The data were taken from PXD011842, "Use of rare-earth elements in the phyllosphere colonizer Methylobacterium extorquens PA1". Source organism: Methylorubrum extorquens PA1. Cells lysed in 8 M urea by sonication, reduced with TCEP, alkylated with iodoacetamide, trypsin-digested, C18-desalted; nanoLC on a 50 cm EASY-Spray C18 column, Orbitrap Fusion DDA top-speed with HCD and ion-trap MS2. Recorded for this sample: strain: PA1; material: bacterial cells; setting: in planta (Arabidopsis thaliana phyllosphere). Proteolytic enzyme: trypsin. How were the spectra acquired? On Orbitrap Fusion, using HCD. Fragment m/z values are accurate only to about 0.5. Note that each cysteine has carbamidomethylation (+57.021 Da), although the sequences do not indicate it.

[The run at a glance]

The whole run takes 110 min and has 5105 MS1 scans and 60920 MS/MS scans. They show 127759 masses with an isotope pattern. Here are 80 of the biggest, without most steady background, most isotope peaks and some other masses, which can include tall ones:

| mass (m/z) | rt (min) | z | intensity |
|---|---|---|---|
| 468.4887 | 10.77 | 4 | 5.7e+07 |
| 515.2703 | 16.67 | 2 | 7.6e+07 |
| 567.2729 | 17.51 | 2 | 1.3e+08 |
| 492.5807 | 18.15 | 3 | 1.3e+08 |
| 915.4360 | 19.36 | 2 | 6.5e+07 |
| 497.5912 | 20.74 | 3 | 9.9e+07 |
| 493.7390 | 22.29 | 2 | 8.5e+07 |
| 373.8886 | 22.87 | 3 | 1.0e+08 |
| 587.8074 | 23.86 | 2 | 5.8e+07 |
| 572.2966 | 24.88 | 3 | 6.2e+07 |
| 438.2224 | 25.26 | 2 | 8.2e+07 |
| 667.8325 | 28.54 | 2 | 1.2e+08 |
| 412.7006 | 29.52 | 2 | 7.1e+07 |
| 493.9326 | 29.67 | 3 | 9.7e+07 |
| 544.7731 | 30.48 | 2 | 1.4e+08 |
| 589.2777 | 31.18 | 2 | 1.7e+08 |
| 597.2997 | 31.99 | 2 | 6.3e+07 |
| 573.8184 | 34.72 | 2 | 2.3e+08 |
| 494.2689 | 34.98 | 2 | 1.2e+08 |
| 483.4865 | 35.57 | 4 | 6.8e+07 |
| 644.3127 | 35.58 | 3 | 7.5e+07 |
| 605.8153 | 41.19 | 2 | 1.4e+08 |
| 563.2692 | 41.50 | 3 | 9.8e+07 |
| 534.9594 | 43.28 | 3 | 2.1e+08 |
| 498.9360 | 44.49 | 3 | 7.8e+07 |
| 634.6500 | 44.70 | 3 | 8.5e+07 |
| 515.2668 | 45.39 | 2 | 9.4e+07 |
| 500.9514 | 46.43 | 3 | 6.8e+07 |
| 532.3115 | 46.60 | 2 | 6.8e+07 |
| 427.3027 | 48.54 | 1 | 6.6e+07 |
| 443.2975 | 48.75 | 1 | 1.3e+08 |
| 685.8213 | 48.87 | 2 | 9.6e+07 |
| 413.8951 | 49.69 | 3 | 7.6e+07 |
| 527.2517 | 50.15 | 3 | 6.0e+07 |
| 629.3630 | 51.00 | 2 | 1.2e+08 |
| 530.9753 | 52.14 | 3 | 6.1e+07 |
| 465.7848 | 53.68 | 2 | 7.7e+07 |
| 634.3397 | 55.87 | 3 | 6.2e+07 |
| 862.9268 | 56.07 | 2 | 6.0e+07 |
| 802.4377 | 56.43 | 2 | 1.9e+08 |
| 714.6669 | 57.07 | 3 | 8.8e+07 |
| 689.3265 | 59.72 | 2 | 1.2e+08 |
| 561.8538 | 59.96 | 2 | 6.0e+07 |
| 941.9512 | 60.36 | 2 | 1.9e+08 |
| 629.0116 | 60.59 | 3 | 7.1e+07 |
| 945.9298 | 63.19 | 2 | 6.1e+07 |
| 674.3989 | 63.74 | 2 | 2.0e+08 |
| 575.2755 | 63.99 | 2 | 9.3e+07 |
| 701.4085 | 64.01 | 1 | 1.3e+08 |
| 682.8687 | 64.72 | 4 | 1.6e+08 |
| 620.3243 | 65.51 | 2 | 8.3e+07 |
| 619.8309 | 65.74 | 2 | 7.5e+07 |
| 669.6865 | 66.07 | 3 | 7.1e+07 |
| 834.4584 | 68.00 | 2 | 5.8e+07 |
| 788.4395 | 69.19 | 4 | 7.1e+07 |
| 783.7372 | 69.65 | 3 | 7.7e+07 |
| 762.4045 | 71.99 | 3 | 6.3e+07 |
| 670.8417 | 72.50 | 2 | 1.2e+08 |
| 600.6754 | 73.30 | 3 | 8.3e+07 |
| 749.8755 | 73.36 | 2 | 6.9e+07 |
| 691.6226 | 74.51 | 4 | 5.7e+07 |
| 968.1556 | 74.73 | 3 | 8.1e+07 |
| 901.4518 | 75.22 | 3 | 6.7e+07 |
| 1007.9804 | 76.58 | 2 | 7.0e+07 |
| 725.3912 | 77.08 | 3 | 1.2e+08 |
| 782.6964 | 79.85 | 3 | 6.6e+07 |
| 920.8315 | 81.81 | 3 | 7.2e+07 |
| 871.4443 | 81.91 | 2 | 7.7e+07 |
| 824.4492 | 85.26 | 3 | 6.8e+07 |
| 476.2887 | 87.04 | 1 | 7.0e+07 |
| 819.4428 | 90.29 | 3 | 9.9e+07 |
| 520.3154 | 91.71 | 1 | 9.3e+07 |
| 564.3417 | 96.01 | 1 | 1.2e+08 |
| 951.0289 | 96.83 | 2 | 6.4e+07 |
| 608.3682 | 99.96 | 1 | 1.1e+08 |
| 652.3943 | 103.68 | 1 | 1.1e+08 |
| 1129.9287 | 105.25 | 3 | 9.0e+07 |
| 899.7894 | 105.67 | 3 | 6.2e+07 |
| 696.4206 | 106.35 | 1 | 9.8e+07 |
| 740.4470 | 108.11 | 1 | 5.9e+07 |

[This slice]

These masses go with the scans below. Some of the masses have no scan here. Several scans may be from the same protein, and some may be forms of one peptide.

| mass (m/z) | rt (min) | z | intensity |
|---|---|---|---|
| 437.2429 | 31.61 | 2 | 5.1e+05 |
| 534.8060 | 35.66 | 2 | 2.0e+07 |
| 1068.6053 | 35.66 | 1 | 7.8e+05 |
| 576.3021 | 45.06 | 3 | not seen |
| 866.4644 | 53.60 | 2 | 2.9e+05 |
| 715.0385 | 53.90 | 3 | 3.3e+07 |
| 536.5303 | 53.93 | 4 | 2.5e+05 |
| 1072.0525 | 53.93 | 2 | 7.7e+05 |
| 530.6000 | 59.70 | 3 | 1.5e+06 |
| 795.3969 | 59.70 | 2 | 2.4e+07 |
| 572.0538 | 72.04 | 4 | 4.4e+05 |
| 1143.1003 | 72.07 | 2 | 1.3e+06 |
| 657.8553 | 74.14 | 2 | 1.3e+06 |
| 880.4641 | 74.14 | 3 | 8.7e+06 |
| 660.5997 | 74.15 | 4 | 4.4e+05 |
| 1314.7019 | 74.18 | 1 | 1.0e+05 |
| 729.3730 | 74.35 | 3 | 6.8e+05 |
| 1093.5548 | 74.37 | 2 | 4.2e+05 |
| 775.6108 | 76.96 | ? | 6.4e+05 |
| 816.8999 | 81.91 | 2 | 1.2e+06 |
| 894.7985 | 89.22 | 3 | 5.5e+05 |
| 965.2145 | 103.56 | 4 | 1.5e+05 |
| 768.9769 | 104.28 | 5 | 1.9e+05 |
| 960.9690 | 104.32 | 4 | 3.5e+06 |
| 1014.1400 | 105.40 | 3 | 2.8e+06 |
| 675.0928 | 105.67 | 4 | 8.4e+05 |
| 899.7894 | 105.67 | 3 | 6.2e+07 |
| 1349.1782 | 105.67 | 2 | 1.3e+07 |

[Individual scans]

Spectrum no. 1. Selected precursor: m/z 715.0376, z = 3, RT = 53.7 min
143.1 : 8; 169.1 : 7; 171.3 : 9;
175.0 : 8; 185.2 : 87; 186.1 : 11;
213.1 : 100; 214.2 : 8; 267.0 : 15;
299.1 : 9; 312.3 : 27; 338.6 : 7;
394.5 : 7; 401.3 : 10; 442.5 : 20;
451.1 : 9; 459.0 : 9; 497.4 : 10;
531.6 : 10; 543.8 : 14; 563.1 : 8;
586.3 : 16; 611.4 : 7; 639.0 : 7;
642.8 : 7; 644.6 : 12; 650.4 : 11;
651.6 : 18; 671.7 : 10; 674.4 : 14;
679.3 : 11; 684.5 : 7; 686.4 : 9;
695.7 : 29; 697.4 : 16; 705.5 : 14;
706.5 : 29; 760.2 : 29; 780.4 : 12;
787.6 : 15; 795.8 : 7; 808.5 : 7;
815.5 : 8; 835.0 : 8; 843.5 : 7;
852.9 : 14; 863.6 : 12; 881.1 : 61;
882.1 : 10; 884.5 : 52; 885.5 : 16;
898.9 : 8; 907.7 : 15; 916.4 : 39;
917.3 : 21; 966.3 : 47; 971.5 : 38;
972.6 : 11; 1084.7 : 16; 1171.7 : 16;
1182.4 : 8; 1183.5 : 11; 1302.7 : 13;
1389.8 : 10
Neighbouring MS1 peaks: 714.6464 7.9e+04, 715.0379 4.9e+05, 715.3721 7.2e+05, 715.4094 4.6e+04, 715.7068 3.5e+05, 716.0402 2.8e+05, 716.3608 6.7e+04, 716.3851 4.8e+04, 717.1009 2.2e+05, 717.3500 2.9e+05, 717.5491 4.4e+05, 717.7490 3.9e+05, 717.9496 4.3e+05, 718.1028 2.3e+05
Ranking:
1. VIVAGGQESMSLSPHAQYLR [99%]
Protein: Beta-ketothiolase (KEC54_19050, A0AAX3WAP5, Methylorubrum extorquens)
Fragment ions: 175.0 -> y1, 185.2 -> a2, 213.1 -> b2, 312.3 -> b3, 394.5 -> y6 2+, 451.1 -> y3, 497.4 -> b6, 586.3 -> y10 2+, 611.4 -> y17 3+, 642.8 -> y11-H2O 2+, 644.6 -> y18 3+, 650.4 -> y5, 679.3 -> b14 2+, 686.4 -> y12-H2O 2+, 695.7 -> y12 2+, 760.2 -> y13 2+, 787.6 -> y6, 843.5 -> y15-H2O 2+, 852.9 -> y15 2+, 881.1 -> y16 2+, 884.5 -> y7, 885.5 -> y7 iso1, 916.4 -> y17 2+, 966.3 -> y18 2+, 971.5 -> y8, 1084.7 -> y9, 1171.7 -> y10, 1302.7 -> y11, 1389.8 -> y12

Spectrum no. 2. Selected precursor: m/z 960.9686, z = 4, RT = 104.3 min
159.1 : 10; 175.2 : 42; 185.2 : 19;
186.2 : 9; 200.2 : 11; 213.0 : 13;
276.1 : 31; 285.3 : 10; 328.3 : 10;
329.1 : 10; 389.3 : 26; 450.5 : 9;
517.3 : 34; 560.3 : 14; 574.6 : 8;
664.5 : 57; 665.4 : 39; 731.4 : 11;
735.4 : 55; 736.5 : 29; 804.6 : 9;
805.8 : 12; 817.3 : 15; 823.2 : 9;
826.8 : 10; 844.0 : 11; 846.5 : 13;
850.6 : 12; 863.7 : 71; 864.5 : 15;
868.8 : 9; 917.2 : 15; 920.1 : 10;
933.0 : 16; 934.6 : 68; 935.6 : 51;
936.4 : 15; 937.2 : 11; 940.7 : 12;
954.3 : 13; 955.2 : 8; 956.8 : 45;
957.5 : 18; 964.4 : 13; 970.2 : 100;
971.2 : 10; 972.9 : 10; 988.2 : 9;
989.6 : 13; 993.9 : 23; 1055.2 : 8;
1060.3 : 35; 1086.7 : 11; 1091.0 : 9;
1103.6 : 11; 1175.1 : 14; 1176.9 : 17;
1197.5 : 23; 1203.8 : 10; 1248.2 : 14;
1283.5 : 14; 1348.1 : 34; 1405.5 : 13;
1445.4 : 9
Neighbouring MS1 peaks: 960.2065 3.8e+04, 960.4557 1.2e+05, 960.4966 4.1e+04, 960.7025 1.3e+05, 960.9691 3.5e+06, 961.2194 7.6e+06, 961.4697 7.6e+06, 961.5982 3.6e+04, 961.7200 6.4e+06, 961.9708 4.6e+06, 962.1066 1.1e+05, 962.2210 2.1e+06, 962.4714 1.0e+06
Ranking:
1. LVDTMIKDGLWDAFNGYHMGQTAENVAQAFQLTR [99%]
Protein: Beta-ketothiolase (KEC54_19050, A0AAX3WAP5, Methylorubrum extorquens)
Fragment ions: 159.1 -> W immonium, 175.2 -> y1, 185.2 -> a2, 213.0 -> b2, 276.1 -> y2, 328.3 -> b3, 389.3 -> y3, 517.3 -> y4, 560.3 -> b5, 574.6 -> y10 2+, 664.5 -> y5, 735.4 -> y6, 736.5 -> y6 iso1, 846.5 -> y7-NH3, 863.7 -> y7, 864.5 -> y7 iso1, 934.6 -> y8, 935.6 -> y8 iso1, 956.8 -> p-H2O 4+, 1060.3 -> b29 3+, 1086.7 -> b10, 1197.5 -> b21 2+, 1283.5 -> b23 2+, 1348.1 -> b24 2+ or y12, 1445.4 -> b26-H2O 2+

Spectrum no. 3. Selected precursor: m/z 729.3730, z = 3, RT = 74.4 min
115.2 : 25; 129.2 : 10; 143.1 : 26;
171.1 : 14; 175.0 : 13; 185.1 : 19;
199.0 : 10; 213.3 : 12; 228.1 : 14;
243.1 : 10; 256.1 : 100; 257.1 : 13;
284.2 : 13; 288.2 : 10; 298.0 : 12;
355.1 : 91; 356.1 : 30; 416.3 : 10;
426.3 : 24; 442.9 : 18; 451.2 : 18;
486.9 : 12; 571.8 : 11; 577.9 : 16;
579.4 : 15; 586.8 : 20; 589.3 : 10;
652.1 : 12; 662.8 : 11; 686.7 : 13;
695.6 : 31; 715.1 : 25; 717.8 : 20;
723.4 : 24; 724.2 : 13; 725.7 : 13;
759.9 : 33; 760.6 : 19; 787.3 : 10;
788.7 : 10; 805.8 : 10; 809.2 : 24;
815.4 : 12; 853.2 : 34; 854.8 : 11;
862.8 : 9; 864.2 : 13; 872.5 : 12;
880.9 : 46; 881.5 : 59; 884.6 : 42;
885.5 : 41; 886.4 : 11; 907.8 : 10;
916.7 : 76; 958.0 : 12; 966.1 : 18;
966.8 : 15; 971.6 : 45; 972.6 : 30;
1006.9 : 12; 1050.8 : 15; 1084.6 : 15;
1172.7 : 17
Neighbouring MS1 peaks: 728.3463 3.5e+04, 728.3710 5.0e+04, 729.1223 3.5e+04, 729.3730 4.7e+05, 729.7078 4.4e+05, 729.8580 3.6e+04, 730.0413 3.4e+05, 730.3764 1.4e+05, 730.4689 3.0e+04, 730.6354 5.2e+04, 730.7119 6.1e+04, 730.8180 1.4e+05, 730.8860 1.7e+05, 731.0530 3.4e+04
Compared with scan 1, the neutral mass is about 43.01 Da heavier. Shared peaks include that scan's y8, y9, y10 2+, y12 2+, y13 2+, y16 2+, y17 2+ and y18 2+. Moved by the same mass: scan 1's b2 to 256.1, b3 to 355.1.
Ranking:
1. [+43.0058]-VIVAGGQESMSLSPHAQYLR [90%]
Protein: Beta-ketothiolase (KEC54_19050, A0AAX3WAP5, Methylorubrum extorquens)
Fragment ions: 115.2 -> a1, 143.1 -> b1, 175.0 -> y1, 256.1 -> b2, 288.2 -> y2, 355.1 -> b3, 356.1 -> b3 iso1, 426.3 -> b4, 442.9 -> y7 2+ or b9 2+, 451.2 -> y3, 579.4 -> y4, 586.8 -> y10 2+, 652.1 -> y11 2+ or b13 2+, 695.6 -> y12 2+, 759.9 -> y13 2+, 787.3 -> y6, 880.9 -> y16 2+, 884.6 -> y7 or b9, 916.7 -> y17 2+, 966.1 -> y18 2+, 971.6 -> y8, 972.6 -> y8 iso1, 1006.9 -> b19 2+, 1084.6 -> y9

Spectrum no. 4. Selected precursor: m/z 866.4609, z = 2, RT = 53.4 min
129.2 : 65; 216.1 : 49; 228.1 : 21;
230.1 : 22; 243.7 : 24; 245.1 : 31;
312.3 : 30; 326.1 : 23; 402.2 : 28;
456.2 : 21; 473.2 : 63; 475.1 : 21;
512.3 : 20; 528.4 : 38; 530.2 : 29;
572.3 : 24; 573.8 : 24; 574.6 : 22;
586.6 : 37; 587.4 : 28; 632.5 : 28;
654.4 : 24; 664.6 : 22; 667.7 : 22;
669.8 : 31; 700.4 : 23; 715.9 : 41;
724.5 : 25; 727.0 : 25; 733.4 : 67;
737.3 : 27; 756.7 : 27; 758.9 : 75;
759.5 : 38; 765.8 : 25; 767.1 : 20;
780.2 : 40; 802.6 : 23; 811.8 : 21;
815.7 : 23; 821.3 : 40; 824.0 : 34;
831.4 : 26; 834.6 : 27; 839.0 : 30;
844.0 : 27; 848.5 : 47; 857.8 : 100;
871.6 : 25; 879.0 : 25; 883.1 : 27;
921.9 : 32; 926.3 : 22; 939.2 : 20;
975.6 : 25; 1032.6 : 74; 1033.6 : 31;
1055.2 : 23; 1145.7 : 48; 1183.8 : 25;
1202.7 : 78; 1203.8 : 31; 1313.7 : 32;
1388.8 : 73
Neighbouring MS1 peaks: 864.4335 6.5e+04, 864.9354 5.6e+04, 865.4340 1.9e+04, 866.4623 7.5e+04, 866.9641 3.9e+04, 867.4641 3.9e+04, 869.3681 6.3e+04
Ranking:
1. GASKGEGLGNQFLANIR [99%]
Protein: Ribosome-binding ATPase YchF (ychF, A0AAX3W8B4, Methylorubrum extorquens)
Fragment ions: 129.2 -> b2, 216.1 -> b3, 326.1 -> b4-H2O, 402.2 -> y3, 473.2 -> y4, 512.3 -> b6-H2O, 530.2 -> b6, 573.8 -> b12 2+ or y10 2+, 586.6 -> y5, 700.4 -> b8, 733.4 -> y6, 758.9 -> y14 2+, 802.6 -> y15 2+, 857.8 -> p-H2O 2+, 871.6 -> b10, 975.6 -> y8, 1032.6 -> y9, 1033.6 -> y9 iso1, 1145.7 -> y10, 1202.7 -> y11, 1203.8 -> y11 iso1, 1388.8 -> y13

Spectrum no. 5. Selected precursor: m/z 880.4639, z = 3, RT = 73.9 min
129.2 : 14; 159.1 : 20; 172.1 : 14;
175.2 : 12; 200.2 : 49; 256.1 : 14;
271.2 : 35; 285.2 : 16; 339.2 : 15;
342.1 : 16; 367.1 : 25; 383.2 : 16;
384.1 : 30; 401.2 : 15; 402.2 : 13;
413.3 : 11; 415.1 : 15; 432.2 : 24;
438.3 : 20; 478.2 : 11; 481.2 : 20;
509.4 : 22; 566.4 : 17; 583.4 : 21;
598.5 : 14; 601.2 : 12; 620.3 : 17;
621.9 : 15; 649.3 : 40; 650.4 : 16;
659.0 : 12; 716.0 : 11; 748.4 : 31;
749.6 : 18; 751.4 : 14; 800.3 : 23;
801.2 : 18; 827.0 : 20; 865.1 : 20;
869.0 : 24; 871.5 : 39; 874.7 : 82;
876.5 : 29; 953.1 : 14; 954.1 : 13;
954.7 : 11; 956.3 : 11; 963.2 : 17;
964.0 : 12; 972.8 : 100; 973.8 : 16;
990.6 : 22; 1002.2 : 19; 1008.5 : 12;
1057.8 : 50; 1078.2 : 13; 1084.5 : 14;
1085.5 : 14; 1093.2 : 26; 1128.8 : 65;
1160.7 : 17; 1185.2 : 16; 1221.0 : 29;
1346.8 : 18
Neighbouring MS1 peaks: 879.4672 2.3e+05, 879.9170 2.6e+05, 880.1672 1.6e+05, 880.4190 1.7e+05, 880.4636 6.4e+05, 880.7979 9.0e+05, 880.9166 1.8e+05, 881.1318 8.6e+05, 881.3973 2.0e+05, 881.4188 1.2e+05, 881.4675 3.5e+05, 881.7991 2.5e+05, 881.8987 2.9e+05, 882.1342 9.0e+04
Ranking:
1. QAAIAAGIPEKATAWGLNQVCGSGLR [99%]
Protein: Beta-ketothiolase (KEC54_19050, A0AAX3WAP5, Methylorubrum extorquens)
Fragment ions: 159.1 -> W immonium, 172.1 -> a2, 175.2 -> y1, 200.2 -> b2, 271.2 -> b3, 367.1 -> b4-NH3, 384.1 -> b4, 432.2 -> y4, 438.3 -> b5-NH3, 566.4 -> b7-NH3, 583.4 -> b7, 649.3 -> y6, 650.4 -> y6 iso1, 748.4 -> y7, 874.7 -> p-H2O 3+, 876.5 -> y8, 972.8 -> y18 2+, 990.6 -> y9, 1057.8 -> y20 2+, 1093.2 -> y21 2+, 1128.8 -> y22 2+, 1160.7 -> y11, 1185.2 -> y23 2+, 1221.0 -> y24 2+, 1346.8 -> y12

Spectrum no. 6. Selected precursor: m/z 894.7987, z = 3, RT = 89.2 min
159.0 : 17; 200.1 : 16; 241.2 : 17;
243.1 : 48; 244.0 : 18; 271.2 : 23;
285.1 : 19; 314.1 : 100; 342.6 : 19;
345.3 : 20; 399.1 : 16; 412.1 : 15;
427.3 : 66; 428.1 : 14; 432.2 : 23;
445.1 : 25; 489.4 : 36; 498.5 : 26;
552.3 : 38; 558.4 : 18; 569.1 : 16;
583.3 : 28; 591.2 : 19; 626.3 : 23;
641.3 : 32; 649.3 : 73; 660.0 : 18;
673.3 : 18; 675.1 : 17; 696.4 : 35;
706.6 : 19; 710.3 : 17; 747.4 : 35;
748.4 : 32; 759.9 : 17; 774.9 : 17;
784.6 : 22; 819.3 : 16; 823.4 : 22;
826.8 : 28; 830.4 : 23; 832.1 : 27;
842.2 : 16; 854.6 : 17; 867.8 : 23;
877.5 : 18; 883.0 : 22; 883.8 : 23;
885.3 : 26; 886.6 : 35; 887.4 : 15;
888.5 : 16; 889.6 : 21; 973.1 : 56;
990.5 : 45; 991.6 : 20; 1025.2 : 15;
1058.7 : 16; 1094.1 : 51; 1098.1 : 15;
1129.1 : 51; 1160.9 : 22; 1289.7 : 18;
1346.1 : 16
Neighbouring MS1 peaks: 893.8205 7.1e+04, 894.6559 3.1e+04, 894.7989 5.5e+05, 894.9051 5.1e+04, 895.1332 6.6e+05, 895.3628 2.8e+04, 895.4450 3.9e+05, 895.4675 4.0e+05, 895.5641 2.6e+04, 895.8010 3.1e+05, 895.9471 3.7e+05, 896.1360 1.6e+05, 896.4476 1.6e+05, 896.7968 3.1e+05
Compared with scan 5, the neutral mass is about 43.00 Da heavier. Recurring here: scan 5's y4, y6, y7 and y9. Shifted by that mass: that scan's b2 to 243.1, b3 to 314.1, b4 to 427.3, b7 to 626.3.
Ranking:
1. [+43.0058]-QAAIAAGIPEKATAWGLNQVCGSGLR [90%]
Protein: Beta-ketothiolase (KEC54_19050, A0AAX3WAP5, Methylorubrum extorquens)
Fragment ions: 159.0 -> W immonium, 243.1 -> b2, 271.2 -> y2-NH3, 314.1 -> b3, 345.3 -> y3, 427.3 -> b4, 428.1 -> b4 iso1, 432.2 -> y4, 489.4 -> y5, 552.3 -> y10 2+ or b6-NH3, 583.3 -> b12 2+, 626.3 -> b7, 649.3 -> y6, 660.0 -> b14-H2O 2+, 748.4 -> y7, 759.9 -> y14 2+, 990.5 -> y9, 991.6 -> y9 iso1

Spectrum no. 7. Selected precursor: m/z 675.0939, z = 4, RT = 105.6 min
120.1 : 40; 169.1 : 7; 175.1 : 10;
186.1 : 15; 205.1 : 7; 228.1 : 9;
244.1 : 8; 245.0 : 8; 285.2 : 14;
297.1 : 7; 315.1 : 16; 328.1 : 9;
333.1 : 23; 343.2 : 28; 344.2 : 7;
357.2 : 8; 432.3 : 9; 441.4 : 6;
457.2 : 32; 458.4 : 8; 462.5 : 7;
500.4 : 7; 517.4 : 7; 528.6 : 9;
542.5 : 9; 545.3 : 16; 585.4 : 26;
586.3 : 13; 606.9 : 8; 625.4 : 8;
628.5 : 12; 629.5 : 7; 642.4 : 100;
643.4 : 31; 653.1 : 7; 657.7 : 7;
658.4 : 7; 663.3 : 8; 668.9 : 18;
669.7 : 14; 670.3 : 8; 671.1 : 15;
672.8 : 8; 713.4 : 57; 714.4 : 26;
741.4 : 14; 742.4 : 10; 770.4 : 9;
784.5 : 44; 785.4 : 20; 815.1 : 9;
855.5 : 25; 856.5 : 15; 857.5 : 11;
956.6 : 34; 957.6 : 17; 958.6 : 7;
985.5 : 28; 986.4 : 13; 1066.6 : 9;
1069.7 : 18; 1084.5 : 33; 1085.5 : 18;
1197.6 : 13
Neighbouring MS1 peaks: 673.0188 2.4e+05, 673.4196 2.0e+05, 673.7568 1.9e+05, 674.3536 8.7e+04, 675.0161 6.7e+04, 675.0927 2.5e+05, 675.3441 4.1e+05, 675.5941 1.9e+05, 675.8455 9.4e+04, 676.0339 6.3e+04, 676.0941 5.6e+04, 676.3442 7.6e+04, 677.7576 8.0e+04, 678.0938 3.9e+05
Ranking:
1. AGVSPDDVDEVIFGQVLTAAAGQNPAR [99%]
Protein: Beta-ketothiolase (KEC54_19050, A0AAX3WAP5, Methylorubrum extorquens)
Fragment ions: 120.1 -> F immonium, 175.1 -> y1, 228.1 -> b3, 343.2 -> y3, 357.2 -> y7 2+, 457.2 -> y4, 458.4 -> y4 iso1, 585.4 -> y5, 586.3 -> y5 iso1, 625.4 -> y6-NH3, 642.4 -> y6 or b7, 672.8 -> b13 2+, 713.4 -> y7, 714.4 -> y7 iso1, 741.4 -> b8, 784.5 -> y8, 785.4 -> y8 iso1, 815.1 -> b16 2+, 855.5 -> y9, 956.6 -> y10, 985.5 -> b10, 986.4 -> b10 iso1, 1066.6 -> b11-H2O, 1069.7 -> y11, 1084.5 -> b11, 1085.5 -> b11 iso1, 1197.6 -> b12

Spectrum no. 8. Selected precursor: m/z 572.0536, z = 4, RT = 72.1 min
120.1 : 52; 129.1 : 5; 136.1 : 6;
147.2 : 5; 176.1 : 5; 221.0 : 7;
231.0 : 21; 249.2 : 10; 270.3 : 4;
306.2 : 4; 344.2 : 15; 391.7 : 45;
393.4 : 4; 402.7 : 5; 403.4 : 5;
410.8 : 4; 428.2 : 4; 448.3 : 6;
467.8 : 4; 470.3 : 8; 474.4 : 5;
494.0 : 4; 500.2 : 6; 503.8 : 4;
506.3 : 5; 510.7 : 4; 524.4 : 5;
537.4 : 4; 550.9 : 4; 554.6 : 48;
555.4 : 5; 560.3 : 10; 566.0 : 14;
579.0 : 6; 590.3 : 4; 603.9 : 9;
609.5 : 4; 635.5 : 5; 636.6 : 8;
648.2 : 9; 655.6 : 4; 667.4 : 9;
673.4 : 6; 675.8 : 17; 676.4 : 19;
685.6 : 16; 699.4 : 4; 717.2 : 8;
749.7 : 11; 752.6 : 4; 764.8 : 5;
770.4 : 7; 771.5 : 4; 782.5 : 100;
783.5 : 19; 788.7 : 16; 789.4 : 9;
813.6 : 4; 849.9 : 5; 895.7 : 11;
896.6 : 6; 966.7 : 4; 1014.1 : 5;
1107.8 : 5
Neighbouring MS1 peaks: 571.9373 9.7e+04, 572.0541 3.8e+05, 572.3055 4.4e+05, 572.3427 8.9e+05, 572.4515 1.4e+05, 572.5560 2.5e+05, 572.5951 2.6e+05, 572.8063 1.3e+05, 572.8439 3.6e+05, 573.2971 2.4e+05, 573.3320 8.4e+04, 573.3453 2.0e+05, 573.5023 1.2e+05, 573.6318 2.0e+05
Ranking:
1. TPVGSFAGAFGSVPAHELGATAIK [99%]
Protein: Beta-ketothiolase (KEC54_19050, A0AAX3WAP5, Methylorubrum extorquens)
Fragment ions: 120.1 -> F immonium, 129.1 -> y1-H2O, 147.2 -> y1, 554.6 -> y11 2+, 560.3 -> y6, 603.9 -> y12 2+, 673.4 -> y7, 675.8 -> y14 2+, 699.4 -> b8-H2O, 717.2 -> b8, 749.7 -> y15 2+, 770.4 -> b9-H2O, 771.5 -> b9-H2O iso1, 813.6 -> y17 2+

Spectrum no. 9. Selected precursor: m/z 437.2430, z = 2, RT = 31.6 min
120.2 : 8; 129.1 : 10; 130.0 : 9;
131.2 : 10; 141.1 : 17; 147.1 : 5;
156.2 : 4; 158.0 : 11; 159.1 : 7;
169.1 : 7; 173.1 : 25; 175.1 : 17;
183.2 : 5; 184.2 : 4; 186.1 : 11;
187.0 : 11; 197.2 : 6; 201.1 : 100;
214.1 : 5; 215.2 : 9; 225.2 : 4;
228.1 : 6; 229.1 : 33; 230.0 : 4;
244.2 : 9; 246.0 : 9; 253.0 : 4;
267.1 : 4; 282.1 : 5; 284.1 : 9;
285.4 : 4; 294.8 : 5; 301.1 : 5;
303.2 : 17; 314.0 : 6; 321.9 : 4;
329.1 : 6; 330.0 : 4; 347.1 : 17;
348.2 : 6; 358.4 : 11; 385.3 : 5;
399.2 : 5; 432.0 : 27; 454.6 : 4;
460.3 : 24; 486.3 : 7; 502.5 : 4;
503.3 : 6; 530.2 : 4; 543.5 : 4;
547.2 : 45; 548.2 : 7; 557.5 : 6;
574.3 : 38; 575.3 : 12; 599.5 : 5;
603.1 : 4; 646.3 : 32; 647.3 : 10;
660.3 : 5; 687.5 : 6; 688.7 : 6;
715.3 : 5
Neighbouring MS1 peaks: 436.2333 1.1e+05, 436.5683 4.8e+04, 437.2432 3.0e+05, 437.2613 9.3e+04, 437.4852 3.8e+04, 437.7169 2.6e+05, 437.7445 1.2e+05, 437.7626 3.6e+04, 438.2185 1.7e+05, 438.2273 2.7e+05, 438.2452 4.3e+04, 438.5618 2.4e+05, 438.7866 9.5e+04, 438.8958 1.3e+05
Ranking:
1. ADINLTAR [99%]
Protein: Heme biosynthesis protein HemY (BK022_17615, A0A1S1NY36, Methylorubrum extorquens)
Fragment ions: 158.0 -> y1-NH3, 175.1 -> y1, 187.0 -> b2, 228.1 -> y2-H2O, 229.1 -> y2-NH3, 246.0 -> y2, 282.1 -> b3-H2O, 329.1 -> y3-H2O, 347.1 -> y3, 460.3 -> y4, 574.3 -> y5, 575.3 -> y5 iso1, 687.5 -> y6

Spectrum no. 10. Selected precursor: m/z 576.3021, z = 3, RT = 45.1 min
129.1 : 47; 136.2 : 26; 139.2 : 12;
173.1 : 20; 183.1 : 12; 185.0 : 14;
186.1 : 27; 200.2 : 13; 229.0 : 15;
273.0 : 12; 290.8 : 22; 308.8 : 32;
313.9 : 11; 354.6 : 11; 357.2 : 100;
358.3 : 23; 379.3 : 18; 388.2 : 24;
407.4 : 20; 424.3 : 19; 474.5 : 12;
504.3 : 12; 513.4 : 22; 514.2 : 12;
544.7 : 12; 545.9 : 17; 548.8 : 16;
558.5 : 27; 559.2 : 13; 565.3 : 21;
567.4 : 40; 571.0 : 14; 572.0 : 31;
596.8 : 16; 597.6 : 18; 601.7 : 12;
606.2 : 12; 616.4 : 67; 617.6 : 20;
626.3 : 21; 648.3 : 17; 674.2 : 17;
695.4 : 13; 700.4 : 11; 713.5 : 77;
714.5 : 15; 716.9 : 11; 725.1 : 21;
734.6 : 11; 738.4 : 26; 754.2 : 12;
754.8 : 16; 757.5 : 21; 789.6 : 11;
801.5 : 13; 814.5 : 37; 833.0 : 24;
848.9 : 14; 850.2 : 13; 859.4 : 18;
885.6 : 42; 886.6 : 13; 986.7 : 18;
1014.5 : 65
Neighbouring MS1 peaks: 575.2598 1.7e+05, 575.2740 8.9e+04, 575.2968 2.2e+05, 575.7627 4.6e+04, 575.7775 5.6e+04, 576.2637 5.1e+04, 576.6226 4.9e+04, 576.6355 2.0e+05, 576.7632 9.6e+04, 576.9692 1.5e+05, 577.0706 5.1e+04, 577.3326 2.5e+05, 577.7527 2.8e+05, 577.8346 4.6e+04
Ranking:
1. RINEIMGAEPPGSSLR [90%]
Protein: Heme biosynthesis protein HemY (BK022_17615, A0A1S1NY36, Methylorubrum extorquens)
Fragment ions: 129.1 -> a1, 308.8 -> y6 2+, 313.9 -> b5 2+, 357.2 -> y7 2+ or y3-H2O, 379.3 -> b6 2+, 513.4 -> b4, 616.4 -> y6, 617.6 -> y6 iso1, 626.3 -> b5, 713.5 -> y7, 714.5 -> y7 iso1, 757.5 -> b6, 814.5 -> b7, 885.6 -> b8, 886.6 -> b8 iso1, 1014.5 -> b9

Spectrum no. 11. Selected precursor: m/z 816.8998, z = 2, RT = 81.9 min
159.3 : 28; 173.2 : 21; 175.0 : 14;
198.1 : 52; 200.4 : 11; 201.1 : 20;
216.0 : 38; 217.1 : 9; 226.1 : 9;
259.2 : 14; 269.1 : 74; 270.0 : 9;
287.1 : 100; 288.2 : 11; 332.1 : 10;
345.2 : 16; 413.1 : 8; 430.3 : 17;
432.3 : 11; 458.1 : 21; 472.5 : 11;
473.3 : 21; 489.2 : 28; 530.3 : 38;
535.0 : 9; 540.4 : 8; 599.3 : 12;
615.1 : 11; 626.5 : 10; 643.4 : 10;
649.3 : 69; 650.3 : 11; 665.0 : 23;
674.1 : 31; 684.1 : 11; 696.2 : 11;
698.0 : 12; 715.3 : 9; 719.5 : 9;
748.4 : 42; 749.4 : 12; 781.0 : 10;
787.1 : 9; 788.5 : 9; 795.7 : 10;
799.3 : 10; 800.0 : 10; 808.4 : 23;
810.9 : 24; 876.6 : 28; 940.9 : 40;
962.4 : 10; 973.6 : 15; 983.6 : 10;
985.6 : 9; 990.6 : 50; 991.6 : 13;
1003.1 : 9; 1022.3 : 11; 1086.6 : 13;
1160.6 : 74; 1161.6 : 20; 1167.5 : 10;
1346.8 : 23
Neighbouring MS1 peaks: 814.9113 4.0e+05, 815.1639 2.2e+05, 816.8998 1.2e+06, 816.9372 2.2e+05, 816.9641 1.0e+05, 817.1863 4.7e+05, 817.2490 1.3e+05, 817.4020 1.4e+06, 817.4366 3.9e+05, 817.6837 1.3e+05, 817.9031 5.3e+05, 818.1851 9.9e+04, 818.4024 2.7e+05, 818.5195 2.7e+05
Relative to scan 6, this peptide measures about 1049.59 Da lighter. The peaks in common include that scan's y3, y4, y5, y6, y7 and y9.
Ranking:
1. [+43.0058]-ATAWGLNQVCGSGLR [90%]
Protein: Beta-ketothiolase (KEC54_19050, A0AAX3WAP5, Methylorubrum extorquens)
Fragment ions: 159.3 -> W immonium, 175.0 -> y1, 198.1 -> b2-H2O, 216.0 -> b2, 259.2 -> a3, 269.1 -> b3-H2O, 287.1 -> b3, 345.2 -> y3, 432.3 -> y4, 473.3 -> b4, 489.2 -> y5, 530.3 -> b5, 643.4 -> b6, 649.3 -> y6, 650.3 -> y6 iso1, 674.1 -> y12 2+, 748.4 -> y7, 749.4 -> y7 iso1, 876.6 -> y8, 973.6 -> y9-NH3, 990.6 -> y9, 991.6 -> y9 iso1, 1086.6 -> y10-NH3, 1160.6 -> y11, 1161.6 -> y11 iso1, 1346.8 -> y12

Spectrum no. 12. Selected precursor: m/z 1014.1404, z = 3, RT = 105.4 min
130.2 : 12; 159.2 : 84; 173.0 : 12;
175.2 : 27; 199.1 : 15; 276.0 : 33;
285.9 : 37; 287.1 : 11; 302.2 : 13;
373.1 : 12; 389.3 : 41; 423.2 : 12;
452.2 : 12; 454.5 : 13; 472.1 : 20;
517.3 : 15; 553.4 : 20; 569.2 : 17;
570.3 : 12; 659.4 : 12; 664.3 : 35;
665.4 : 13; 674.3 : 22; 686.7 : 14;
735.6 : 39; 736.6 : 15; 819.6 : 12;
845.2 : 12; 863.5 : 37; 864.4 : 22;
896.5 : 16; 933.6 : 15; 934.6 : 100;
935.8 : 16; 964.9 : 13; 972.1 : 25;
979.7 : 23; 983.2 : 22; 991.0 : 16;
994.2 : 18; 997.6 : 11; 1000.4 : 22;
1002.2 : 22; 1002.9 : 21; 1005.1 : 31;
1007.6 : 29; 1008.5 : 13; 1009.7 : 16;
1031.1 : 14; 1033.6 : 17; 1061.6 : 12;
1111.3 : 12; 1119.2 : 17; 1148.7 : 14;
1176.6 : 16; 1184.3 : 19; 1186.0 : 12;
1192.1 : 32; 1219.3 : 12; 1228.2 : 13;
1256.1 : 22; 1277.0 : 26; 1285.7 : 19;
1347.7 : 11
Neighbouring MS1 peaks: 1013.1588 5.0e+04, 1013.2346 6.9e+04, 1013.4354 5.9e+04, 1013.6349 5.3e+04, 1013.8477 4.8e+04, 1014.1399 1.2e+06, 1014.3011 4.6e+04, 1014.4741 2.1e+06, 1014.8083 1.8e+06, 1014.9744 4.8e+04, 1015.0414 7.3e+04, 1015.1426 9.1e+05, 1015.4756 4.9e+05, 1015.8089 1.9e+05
Compared with scan 2, this peptide measures about 800.45 Da lighter. Recurring here: that scan's y1, y2, y3, y4, y5, y6, y7 and y8. Moved by the same mass: that scan's b10 to 285.9 (b3 here).
Ranking:
1. DGLWDAFNGYHMGQTAENVAQAFQLTR [99%]
Protein: Beta-ketothiolase (KEC54_19050, A0AAX3WAP5, Methylorubrum extorquens)
Fragment ions: 159.2 -> W immonium, 173.0 -> b2, 175.2 -> y1, 276.0 -> y2, 285.9 -> b3, 389.3 -> y3, 472.1 -> b4, 517.3 -> y4, 569.2 -> b5-H2O, 664.3 -> y5, 665.4 -> y5 iso1, 735.6 -> y6, 736.6 -> y6 iso1, 863.5 -> y7, 864.4 -> y7 iso1, 934.6 -> y8, 935.8 -> y8 iso1, 1033.6 -> y9, 1061.6 -> y19 2+, 1192.1 -> y21 2+, 1347.7 -> y12

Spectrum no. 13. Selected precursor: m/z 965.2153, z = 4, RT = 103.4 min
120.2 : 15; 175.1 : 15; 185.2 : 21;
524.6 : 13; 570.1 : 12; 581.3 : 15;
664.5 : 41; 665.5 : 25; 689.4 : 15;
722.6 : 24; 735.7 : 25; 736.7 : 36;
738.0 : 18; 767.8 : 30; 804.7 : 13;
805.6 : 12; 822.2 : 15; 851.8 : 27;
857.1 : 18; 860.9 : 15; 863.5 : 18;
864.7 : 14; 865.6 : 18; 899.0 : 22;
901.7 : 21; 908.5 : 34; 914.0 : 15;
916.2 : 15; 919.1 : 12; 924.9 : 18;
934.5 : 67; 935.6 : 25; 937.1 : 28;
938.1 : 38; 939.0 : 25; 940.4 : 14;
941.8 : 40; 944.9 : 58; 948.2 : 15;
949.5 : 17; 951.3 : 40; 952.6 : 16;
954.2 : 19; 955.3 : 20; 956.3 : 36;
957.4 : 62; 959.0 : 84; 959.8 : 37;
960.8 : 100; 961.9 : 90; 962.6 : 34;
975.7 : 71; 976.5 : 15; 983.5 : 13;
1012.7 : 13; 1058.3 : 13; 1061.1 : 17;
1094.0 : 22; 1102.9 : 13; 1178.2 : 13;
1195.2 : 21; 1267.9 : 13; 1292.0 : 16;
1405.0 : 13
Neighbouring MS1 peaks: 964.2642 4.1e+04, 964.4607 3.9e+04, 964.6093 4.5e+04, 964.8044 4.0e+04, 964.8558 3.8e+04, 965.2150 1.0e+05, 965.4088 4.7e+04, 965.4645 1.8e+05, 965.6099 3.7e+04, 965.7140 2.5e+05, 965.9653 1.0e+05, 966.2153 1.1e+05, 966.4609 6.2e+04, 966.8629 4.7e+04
Ranking:
1. LVDTM[+15.9949]IKDGLWDAFN[+0.9840]GYHMGQTAENVAQAFQLTR [45%]
2. LVDTM[+15.9949]IKDGLWDAFNGYHMGQTAENVAQAFQLTR with an M+1 precursor [25%]
3. LVDTMIKDGLWDAFN[+0.9840]GYHM[+15.9949]GQTAENVAQAFQLTR [5%]
Protein: Beta-ketothiolase (KEC54_19050, A0AAX3WAP5, Methylorubrum extorquens), if the peptide is right
Fragment ions (first sequence): 120.2 -> F immonium, 175.1 -> y1, 185.2 -> a2, 664.5 -> y5, 689.4 -> b6, 735.7 -> y6, 738.0 -> b13 2+, 863.5 -> y7, 934.5 -> y8, 935.6 -> y8 iso1, 951.3 -> y17 2+ or y25-H2O 3+, 957.4 -> y25 3+, 960.8 -> p-H2O 4+, 975.7 -> b26 3+, 1195.2 -> b32 3+, 1292.0 -> b23 2+

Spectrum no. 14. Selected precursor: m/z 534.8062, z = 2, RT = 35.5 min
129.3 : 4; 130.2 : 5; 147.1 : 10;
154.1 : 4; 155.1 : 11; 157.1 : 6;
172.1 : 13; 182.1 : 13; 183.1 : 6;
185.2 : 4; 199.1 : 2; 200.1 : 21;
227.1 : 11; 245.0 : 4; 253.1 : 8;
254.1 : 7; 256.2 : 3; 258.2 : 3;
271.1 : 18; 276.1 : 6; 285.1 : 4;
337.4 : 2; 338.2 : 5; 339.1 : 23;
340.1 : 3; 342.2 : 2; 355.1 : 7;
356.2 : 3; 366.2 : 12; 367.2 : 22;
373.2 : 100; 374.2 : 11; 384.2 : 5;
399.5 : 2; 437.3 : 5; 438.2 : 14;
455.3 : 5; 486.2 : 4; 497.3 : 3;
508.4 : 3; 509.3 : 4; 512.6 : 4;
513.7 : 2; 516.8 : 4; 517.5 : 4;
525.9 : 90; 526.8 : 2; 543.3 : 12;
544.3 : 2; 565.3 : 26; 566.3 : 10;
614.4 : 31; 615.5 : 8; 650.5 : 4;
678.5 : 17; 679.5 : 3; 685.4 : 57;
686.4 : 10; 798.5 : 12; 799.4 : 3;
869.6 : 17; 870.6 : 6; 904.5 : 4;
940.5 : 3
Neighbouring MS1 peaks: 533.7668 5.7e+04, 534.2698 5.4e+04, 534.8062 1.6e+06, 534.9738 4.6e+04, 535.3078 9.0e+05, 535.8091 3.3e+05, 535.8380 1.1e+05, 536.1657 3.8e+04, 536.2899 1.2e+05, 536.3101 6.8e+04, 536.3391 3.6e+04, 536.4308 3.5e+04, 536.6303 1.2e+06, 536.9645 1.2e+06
Compared with scan 5, this peptide measures about 1570.77 Da lighter. The peaks in common include scan 5's b2, b3 and b4.
Ranking:
1. QAAIAAGIPEK [99%]
Protein: Beta-ketothiolase (KEC54_19050, A0AAX3WAP5, Methylorubrum extorquens)
Fragment ions: 147.1 -> y1, 172.1 -> a2, 182.1 -> b2-H2O, 200.1 -> b2, 253.1 -> b3-H2O, 258.2 -> y2-H2O, 271.1 -> b3, 276.1 -> y2, 355.1 -> y3-H2O, 366.2 -> b4-H2O, 367.2 -> b4-NH3, 373.2 -> y3, 374.2 -> y3 iso1, 384.2 -> b4, 437.3 -> b5-H2O, 438.2 -> b5-NH3, 455.3 -> b5, 486.2 -> y4, 508.4 -> b6-H2O, 509.3 -> b6-NH3, 525.9 -> p-H2O 2+, 543.3 -> y5, 544.3 -> y5 iso1, 565.3 -> b7-H2O, 614.4 -> y6, 615.5 -> y6 iso1, 678.5 -> b8-H2O, 679.5 -> b8-H2O iso1, 685.4 -> y7, 686.4 -> y7 iso1, 798.5 -> y8, 799.4 -> y8 iso1, 869.6 -> y9, 870.6 -> y9 iso1, 904.5 -> b10-H2O, 940.5 -> y10

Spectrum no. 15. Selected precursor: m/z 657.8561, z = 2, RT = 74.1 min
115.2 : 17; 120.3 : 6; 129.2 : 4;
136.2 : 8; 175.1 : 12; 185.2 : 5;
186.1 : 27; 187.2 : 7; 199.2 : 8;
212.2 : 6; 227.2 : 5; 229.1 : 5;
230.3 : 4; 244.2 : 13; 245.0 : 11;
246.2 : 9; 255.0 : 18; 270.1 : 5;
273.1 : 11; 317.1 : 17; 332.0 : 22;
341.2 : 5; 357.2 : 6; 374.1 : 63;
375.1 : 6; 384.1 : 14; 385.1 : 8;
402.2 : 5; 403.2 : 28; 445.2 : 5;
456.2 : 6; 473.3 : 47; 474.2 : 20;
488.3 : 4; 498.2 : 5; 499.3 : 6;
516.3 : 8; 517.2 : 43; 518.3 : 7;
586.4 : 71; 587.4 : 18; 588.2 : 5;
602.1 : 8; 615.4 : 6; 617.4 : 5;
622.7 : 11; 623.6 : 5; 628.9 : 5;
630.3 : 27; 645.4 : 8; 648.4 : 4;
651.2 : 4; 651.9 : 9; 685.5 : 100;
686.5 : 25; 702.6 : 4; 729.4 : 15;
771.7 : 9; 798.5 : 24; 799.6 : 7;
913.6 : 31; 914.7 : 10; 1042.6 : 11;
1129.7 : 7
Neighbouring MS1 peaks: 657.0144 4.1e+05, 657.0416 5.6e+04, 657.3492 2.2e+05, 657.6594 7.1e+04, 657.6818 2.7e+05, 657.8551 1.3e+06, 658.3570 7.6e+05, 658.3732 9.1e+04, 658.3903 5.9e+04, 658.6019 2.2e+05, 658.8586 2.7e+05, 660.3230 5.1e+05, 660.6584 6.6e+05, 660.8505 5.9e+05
Ranking:
1. [+43.0058]-AASEDIVIVGAAR [90%]
Protein: Beta-ketothiolase (KEC54_19050, A0AAX3WAP5, Methylorubrum extorquens)
Fragment ions: 115.2 -> b1, 175.1 -> y1, 186.1 -> b2, 229.1 -> y2-NH3, 246.2 -> y2, 255.0 -> b3-H2O, 273.1 -> b3, 317.1 -> y3, 357.2 -> y4-NH3, 374.1 -> y4, 375.1 -> y4 iso1, 384.1 -> b4-H2O, 402.2 -> b4, 456.2 -> y5-NH3, 473.3 -> y5, 474.2 -> y5 iso1, 499.3 -> b5-H2O, 517.2 -> b5, 518.3 -> b5 iso1, 586.4 -> y6, 587.4 -> y6 iso1, 630.3 -> b6, 685.5 -> y7, 686.5 -> y7 iso1, 729.4 -> b7, 798.5 -> y8, 799.6 -> y8 iso1, 913.6 -> y9, 914.7 -> y9 iso1, 1042.6 -> y10, 1129.7 -> y11

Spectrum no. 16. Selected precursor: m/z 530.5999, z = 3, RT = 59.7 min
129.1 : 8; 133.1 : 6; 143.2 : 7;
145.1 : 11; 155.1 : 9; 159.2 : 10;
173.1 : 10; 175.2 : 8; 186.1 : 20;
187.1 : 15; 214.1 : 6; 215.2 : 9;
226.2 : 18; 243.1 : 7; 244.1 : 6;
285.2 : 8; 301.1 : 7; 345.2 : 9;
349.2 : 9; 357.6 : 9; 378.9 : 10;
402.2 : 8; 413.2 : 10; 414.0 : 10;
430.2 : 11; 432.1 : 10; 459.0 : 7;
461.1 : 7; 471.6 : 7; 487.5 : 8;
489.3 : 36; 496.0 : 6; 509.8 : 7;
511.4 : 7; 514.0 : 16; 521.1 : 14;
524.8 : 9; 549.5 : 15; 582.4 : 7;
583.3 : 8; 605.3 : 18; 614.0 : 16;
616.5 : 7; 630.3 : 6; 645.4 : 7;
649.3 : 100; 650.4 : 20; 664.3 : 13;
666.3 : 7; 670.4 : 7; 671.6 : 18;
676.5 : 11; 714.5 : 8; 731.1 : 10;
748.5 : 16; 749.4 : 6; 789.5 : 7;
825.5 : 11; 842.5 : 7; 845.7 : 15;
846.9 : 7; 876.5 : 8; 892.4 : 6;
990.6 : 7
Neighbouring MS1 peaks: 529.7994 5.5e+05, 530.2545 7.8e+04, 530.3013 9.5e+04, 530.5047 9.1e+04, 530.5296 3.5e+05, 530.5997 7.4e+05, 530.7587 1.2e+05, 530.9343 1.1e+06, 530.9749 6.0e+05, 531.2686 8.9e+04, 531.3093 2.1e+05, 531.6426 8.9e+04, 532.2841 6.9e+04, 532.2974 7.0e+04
Relative to scan 11, the neutral mass is about 43.01 Da lighter. The peaks in common include scan 11's y1, y3, y5, y6, y7, y8 and y9. Moved by the same mass: that scan's b2 to 173.1, b4 to 430.2.
Ranking:
1. ATAWGLNQVCGSGLR [99%]
Protein: Beta-ketothiolase (KEC54_19050, A0AAX3WAP5, Methylorubrum extorquens)
Fragment ions: 145.1 -> a2, 155.1 -> b2-H2O, 159.2 -> W immonium, 173.1 -> b2, 175.2 -> y1, 226.2 -> b3-H2O, 345.2 -> y3, 357.6 -> b7 2+, 430.2 -> b4, 489.3 -> y5, 524.8 -> p-H2O 3+, 649.3 -> y6, 650.4 -> y6 iso1, 714.5 -> b7, 748.5 -> y7, 749.4 -> y7 iso1, 825.5 -> b8-NH3, 842.5 -> b8, 876.5 -> y8, 990.6 -> y9

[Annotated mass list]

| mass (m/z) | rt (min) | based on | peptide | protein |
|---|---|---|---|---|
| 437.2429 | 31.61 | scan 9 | ADINLTAR | Heme biosynthesis protein HemY (A0A1S1NY36) |
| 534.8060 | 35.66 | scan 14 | QAAIAAGIPEK | Beta-ketothiolase (A0AAX3WAP5) |
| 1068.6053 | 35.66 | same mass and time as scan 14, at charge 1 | QAAIAAGIPEK | Beta-ketothiolase (A0AAX3WAP5) |
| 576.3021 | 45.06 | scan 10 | RINEIMGAEPPGSSLR | Heme biosynthesis protein HemY (A0A1S1NY36) |
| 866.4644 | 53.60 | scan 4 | GASKGEGLGNQFLANIR | ychF |
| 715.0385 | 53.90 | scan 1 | VIVAGGQESMSLSPHAQYLR | Beta-ketothiolase (A0AAX3WAP5) |
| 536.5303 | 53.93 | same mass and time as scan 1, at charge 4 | VIVAGGQESMSLSPHAQYLR | Beta-ketothiolase (A0AAX3WAP5) |
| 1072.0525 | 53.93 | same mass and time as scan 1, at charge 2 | VIVAGGQESMSLSPHAQYLR | Beta-ketothiolase (A0AAX3WAP5) |
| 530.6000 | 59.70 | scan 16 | ATAWGLNQVCGSGLR | Beta-ketothiolase (A0AAX3WAP5) |
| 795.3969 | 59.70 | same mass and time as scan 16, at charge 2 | ATAWGLNQVCGSGLR | Beta-ketothiolase (A0AAX3WAP5) |
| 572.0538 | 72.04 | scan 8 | TPVGSFAGAFGSVPAHELGATAIK | Beta-ketothiolase (A0AAX3WAP5) |
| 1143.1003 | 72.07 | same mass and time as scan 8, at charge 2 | TPVGSFAGAFGSVPAHELGATAIK | Beta-ketothiolase (A0AAX3WAP5) |
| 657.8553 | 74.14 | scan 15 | [+43.0058]-AASEDIVIVGAAR | Beta-ketothiolase (A0AAX3WAP5) |
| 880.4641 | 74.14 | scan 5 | QAAIAAGIPEKATAWGLNQVCGSGLR | Beta-ketothiolase (A0AAX3WAP5) |
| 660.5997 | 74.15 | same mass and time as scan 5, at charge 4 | QAAIAAGIPEKATAWGLNQVCGSGLR | Beta-ketothiolase (A0AAX3WAP5) |
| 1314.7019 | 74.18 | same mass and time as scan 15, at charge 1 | [+43.0058]-AASEDIVIVGAAR | Beta-ketothiolase (A0AAX3WAP5) |
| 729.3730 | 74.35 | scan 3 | [+43.0058]-VIVAGGQESMSLSPHAQYLR | Beta-ketothiolase (A0AAX3WAP5) |
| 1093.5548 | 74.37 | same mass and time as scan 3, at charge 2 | [+43.0058]-VIVAGGQESMSLSPHAQYLR | Beta-ketothiolase (A0AAX3WAP5) |
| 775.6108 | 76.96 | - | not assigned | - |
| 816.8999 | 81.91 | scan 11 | [+43.0058]-ATAWGLNQVCGSGLR | Beta-ketothiolase (A0AAX3WAP5) |
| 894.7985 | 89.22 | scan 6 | [+43.0058]-QAAIAAGIPEKATAWGLNQVCGSGLR | Beta-ketothiolase (A0AAX3WAP5) |
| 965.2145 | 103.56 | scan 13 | LVDTM[+15.9949]IKDGLWDAFN[+0.9840]GYHMGQTAENVAQAFQLTR (only a guess) | Beta-ketothiolase (A0AAX3WAP5), if the peptide is right |
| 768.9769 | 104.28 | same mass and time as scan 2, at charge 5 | LVDTMIKDGLWDAFNGYHMGQTAENVAQAFQLTR | Beta-ketothiolase (A0AAX3WAP5) |
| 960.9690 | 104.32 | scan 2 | LVDTMIKDGLWDAFNGYHMGQTAENVAQAFQLTR | Beta-ketothiolase (A0AAX3WAP5) |
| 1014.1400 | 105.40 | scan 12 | DGLWDAFNGYHMGQTAENVAQAFQLTR | Beta-ketothiolase (A0AAX3WAP5) |
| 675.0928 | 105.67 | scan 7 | AGVSPDDVDEVIFGQVLTAAAGQNPAR | Beta-ketothiolase (A0AAX3WAP5) |
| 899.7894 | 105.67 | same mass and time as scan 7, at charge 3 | AGVSPDDVDEVIFGQVLTAAAGQNPAR | Beta-ketothiolase (A0AAX3WAP5) |
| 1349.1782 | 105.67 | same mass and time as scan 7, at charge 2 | AGVSPDDVDEVIFGQVLTAAAGQNPAR | Beta-ketothiolase (A0AAX3WAP5) |

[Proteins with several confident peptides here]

- Scans 1, 2, 3, 5, 6, 7, 8, 11, 12, 14, 15 and 16: 9 peptides of Beta-ketothiolase (KEC54_19050, A0AAX3WAP5, Methylorubrum extorquens). These scans cover residues 2-38, 44-96, 112-131 and 141-174 of its 394 residues. Scan 13 may belong here too.
- Scans 9 and 10: 2 peptides of Heme biosynthesis protein HemY (BK022_17615, A0A1S1NY36, Methylorubrum extorquens). These scans cover residues 2-9 and 13-28 of its 108 residues.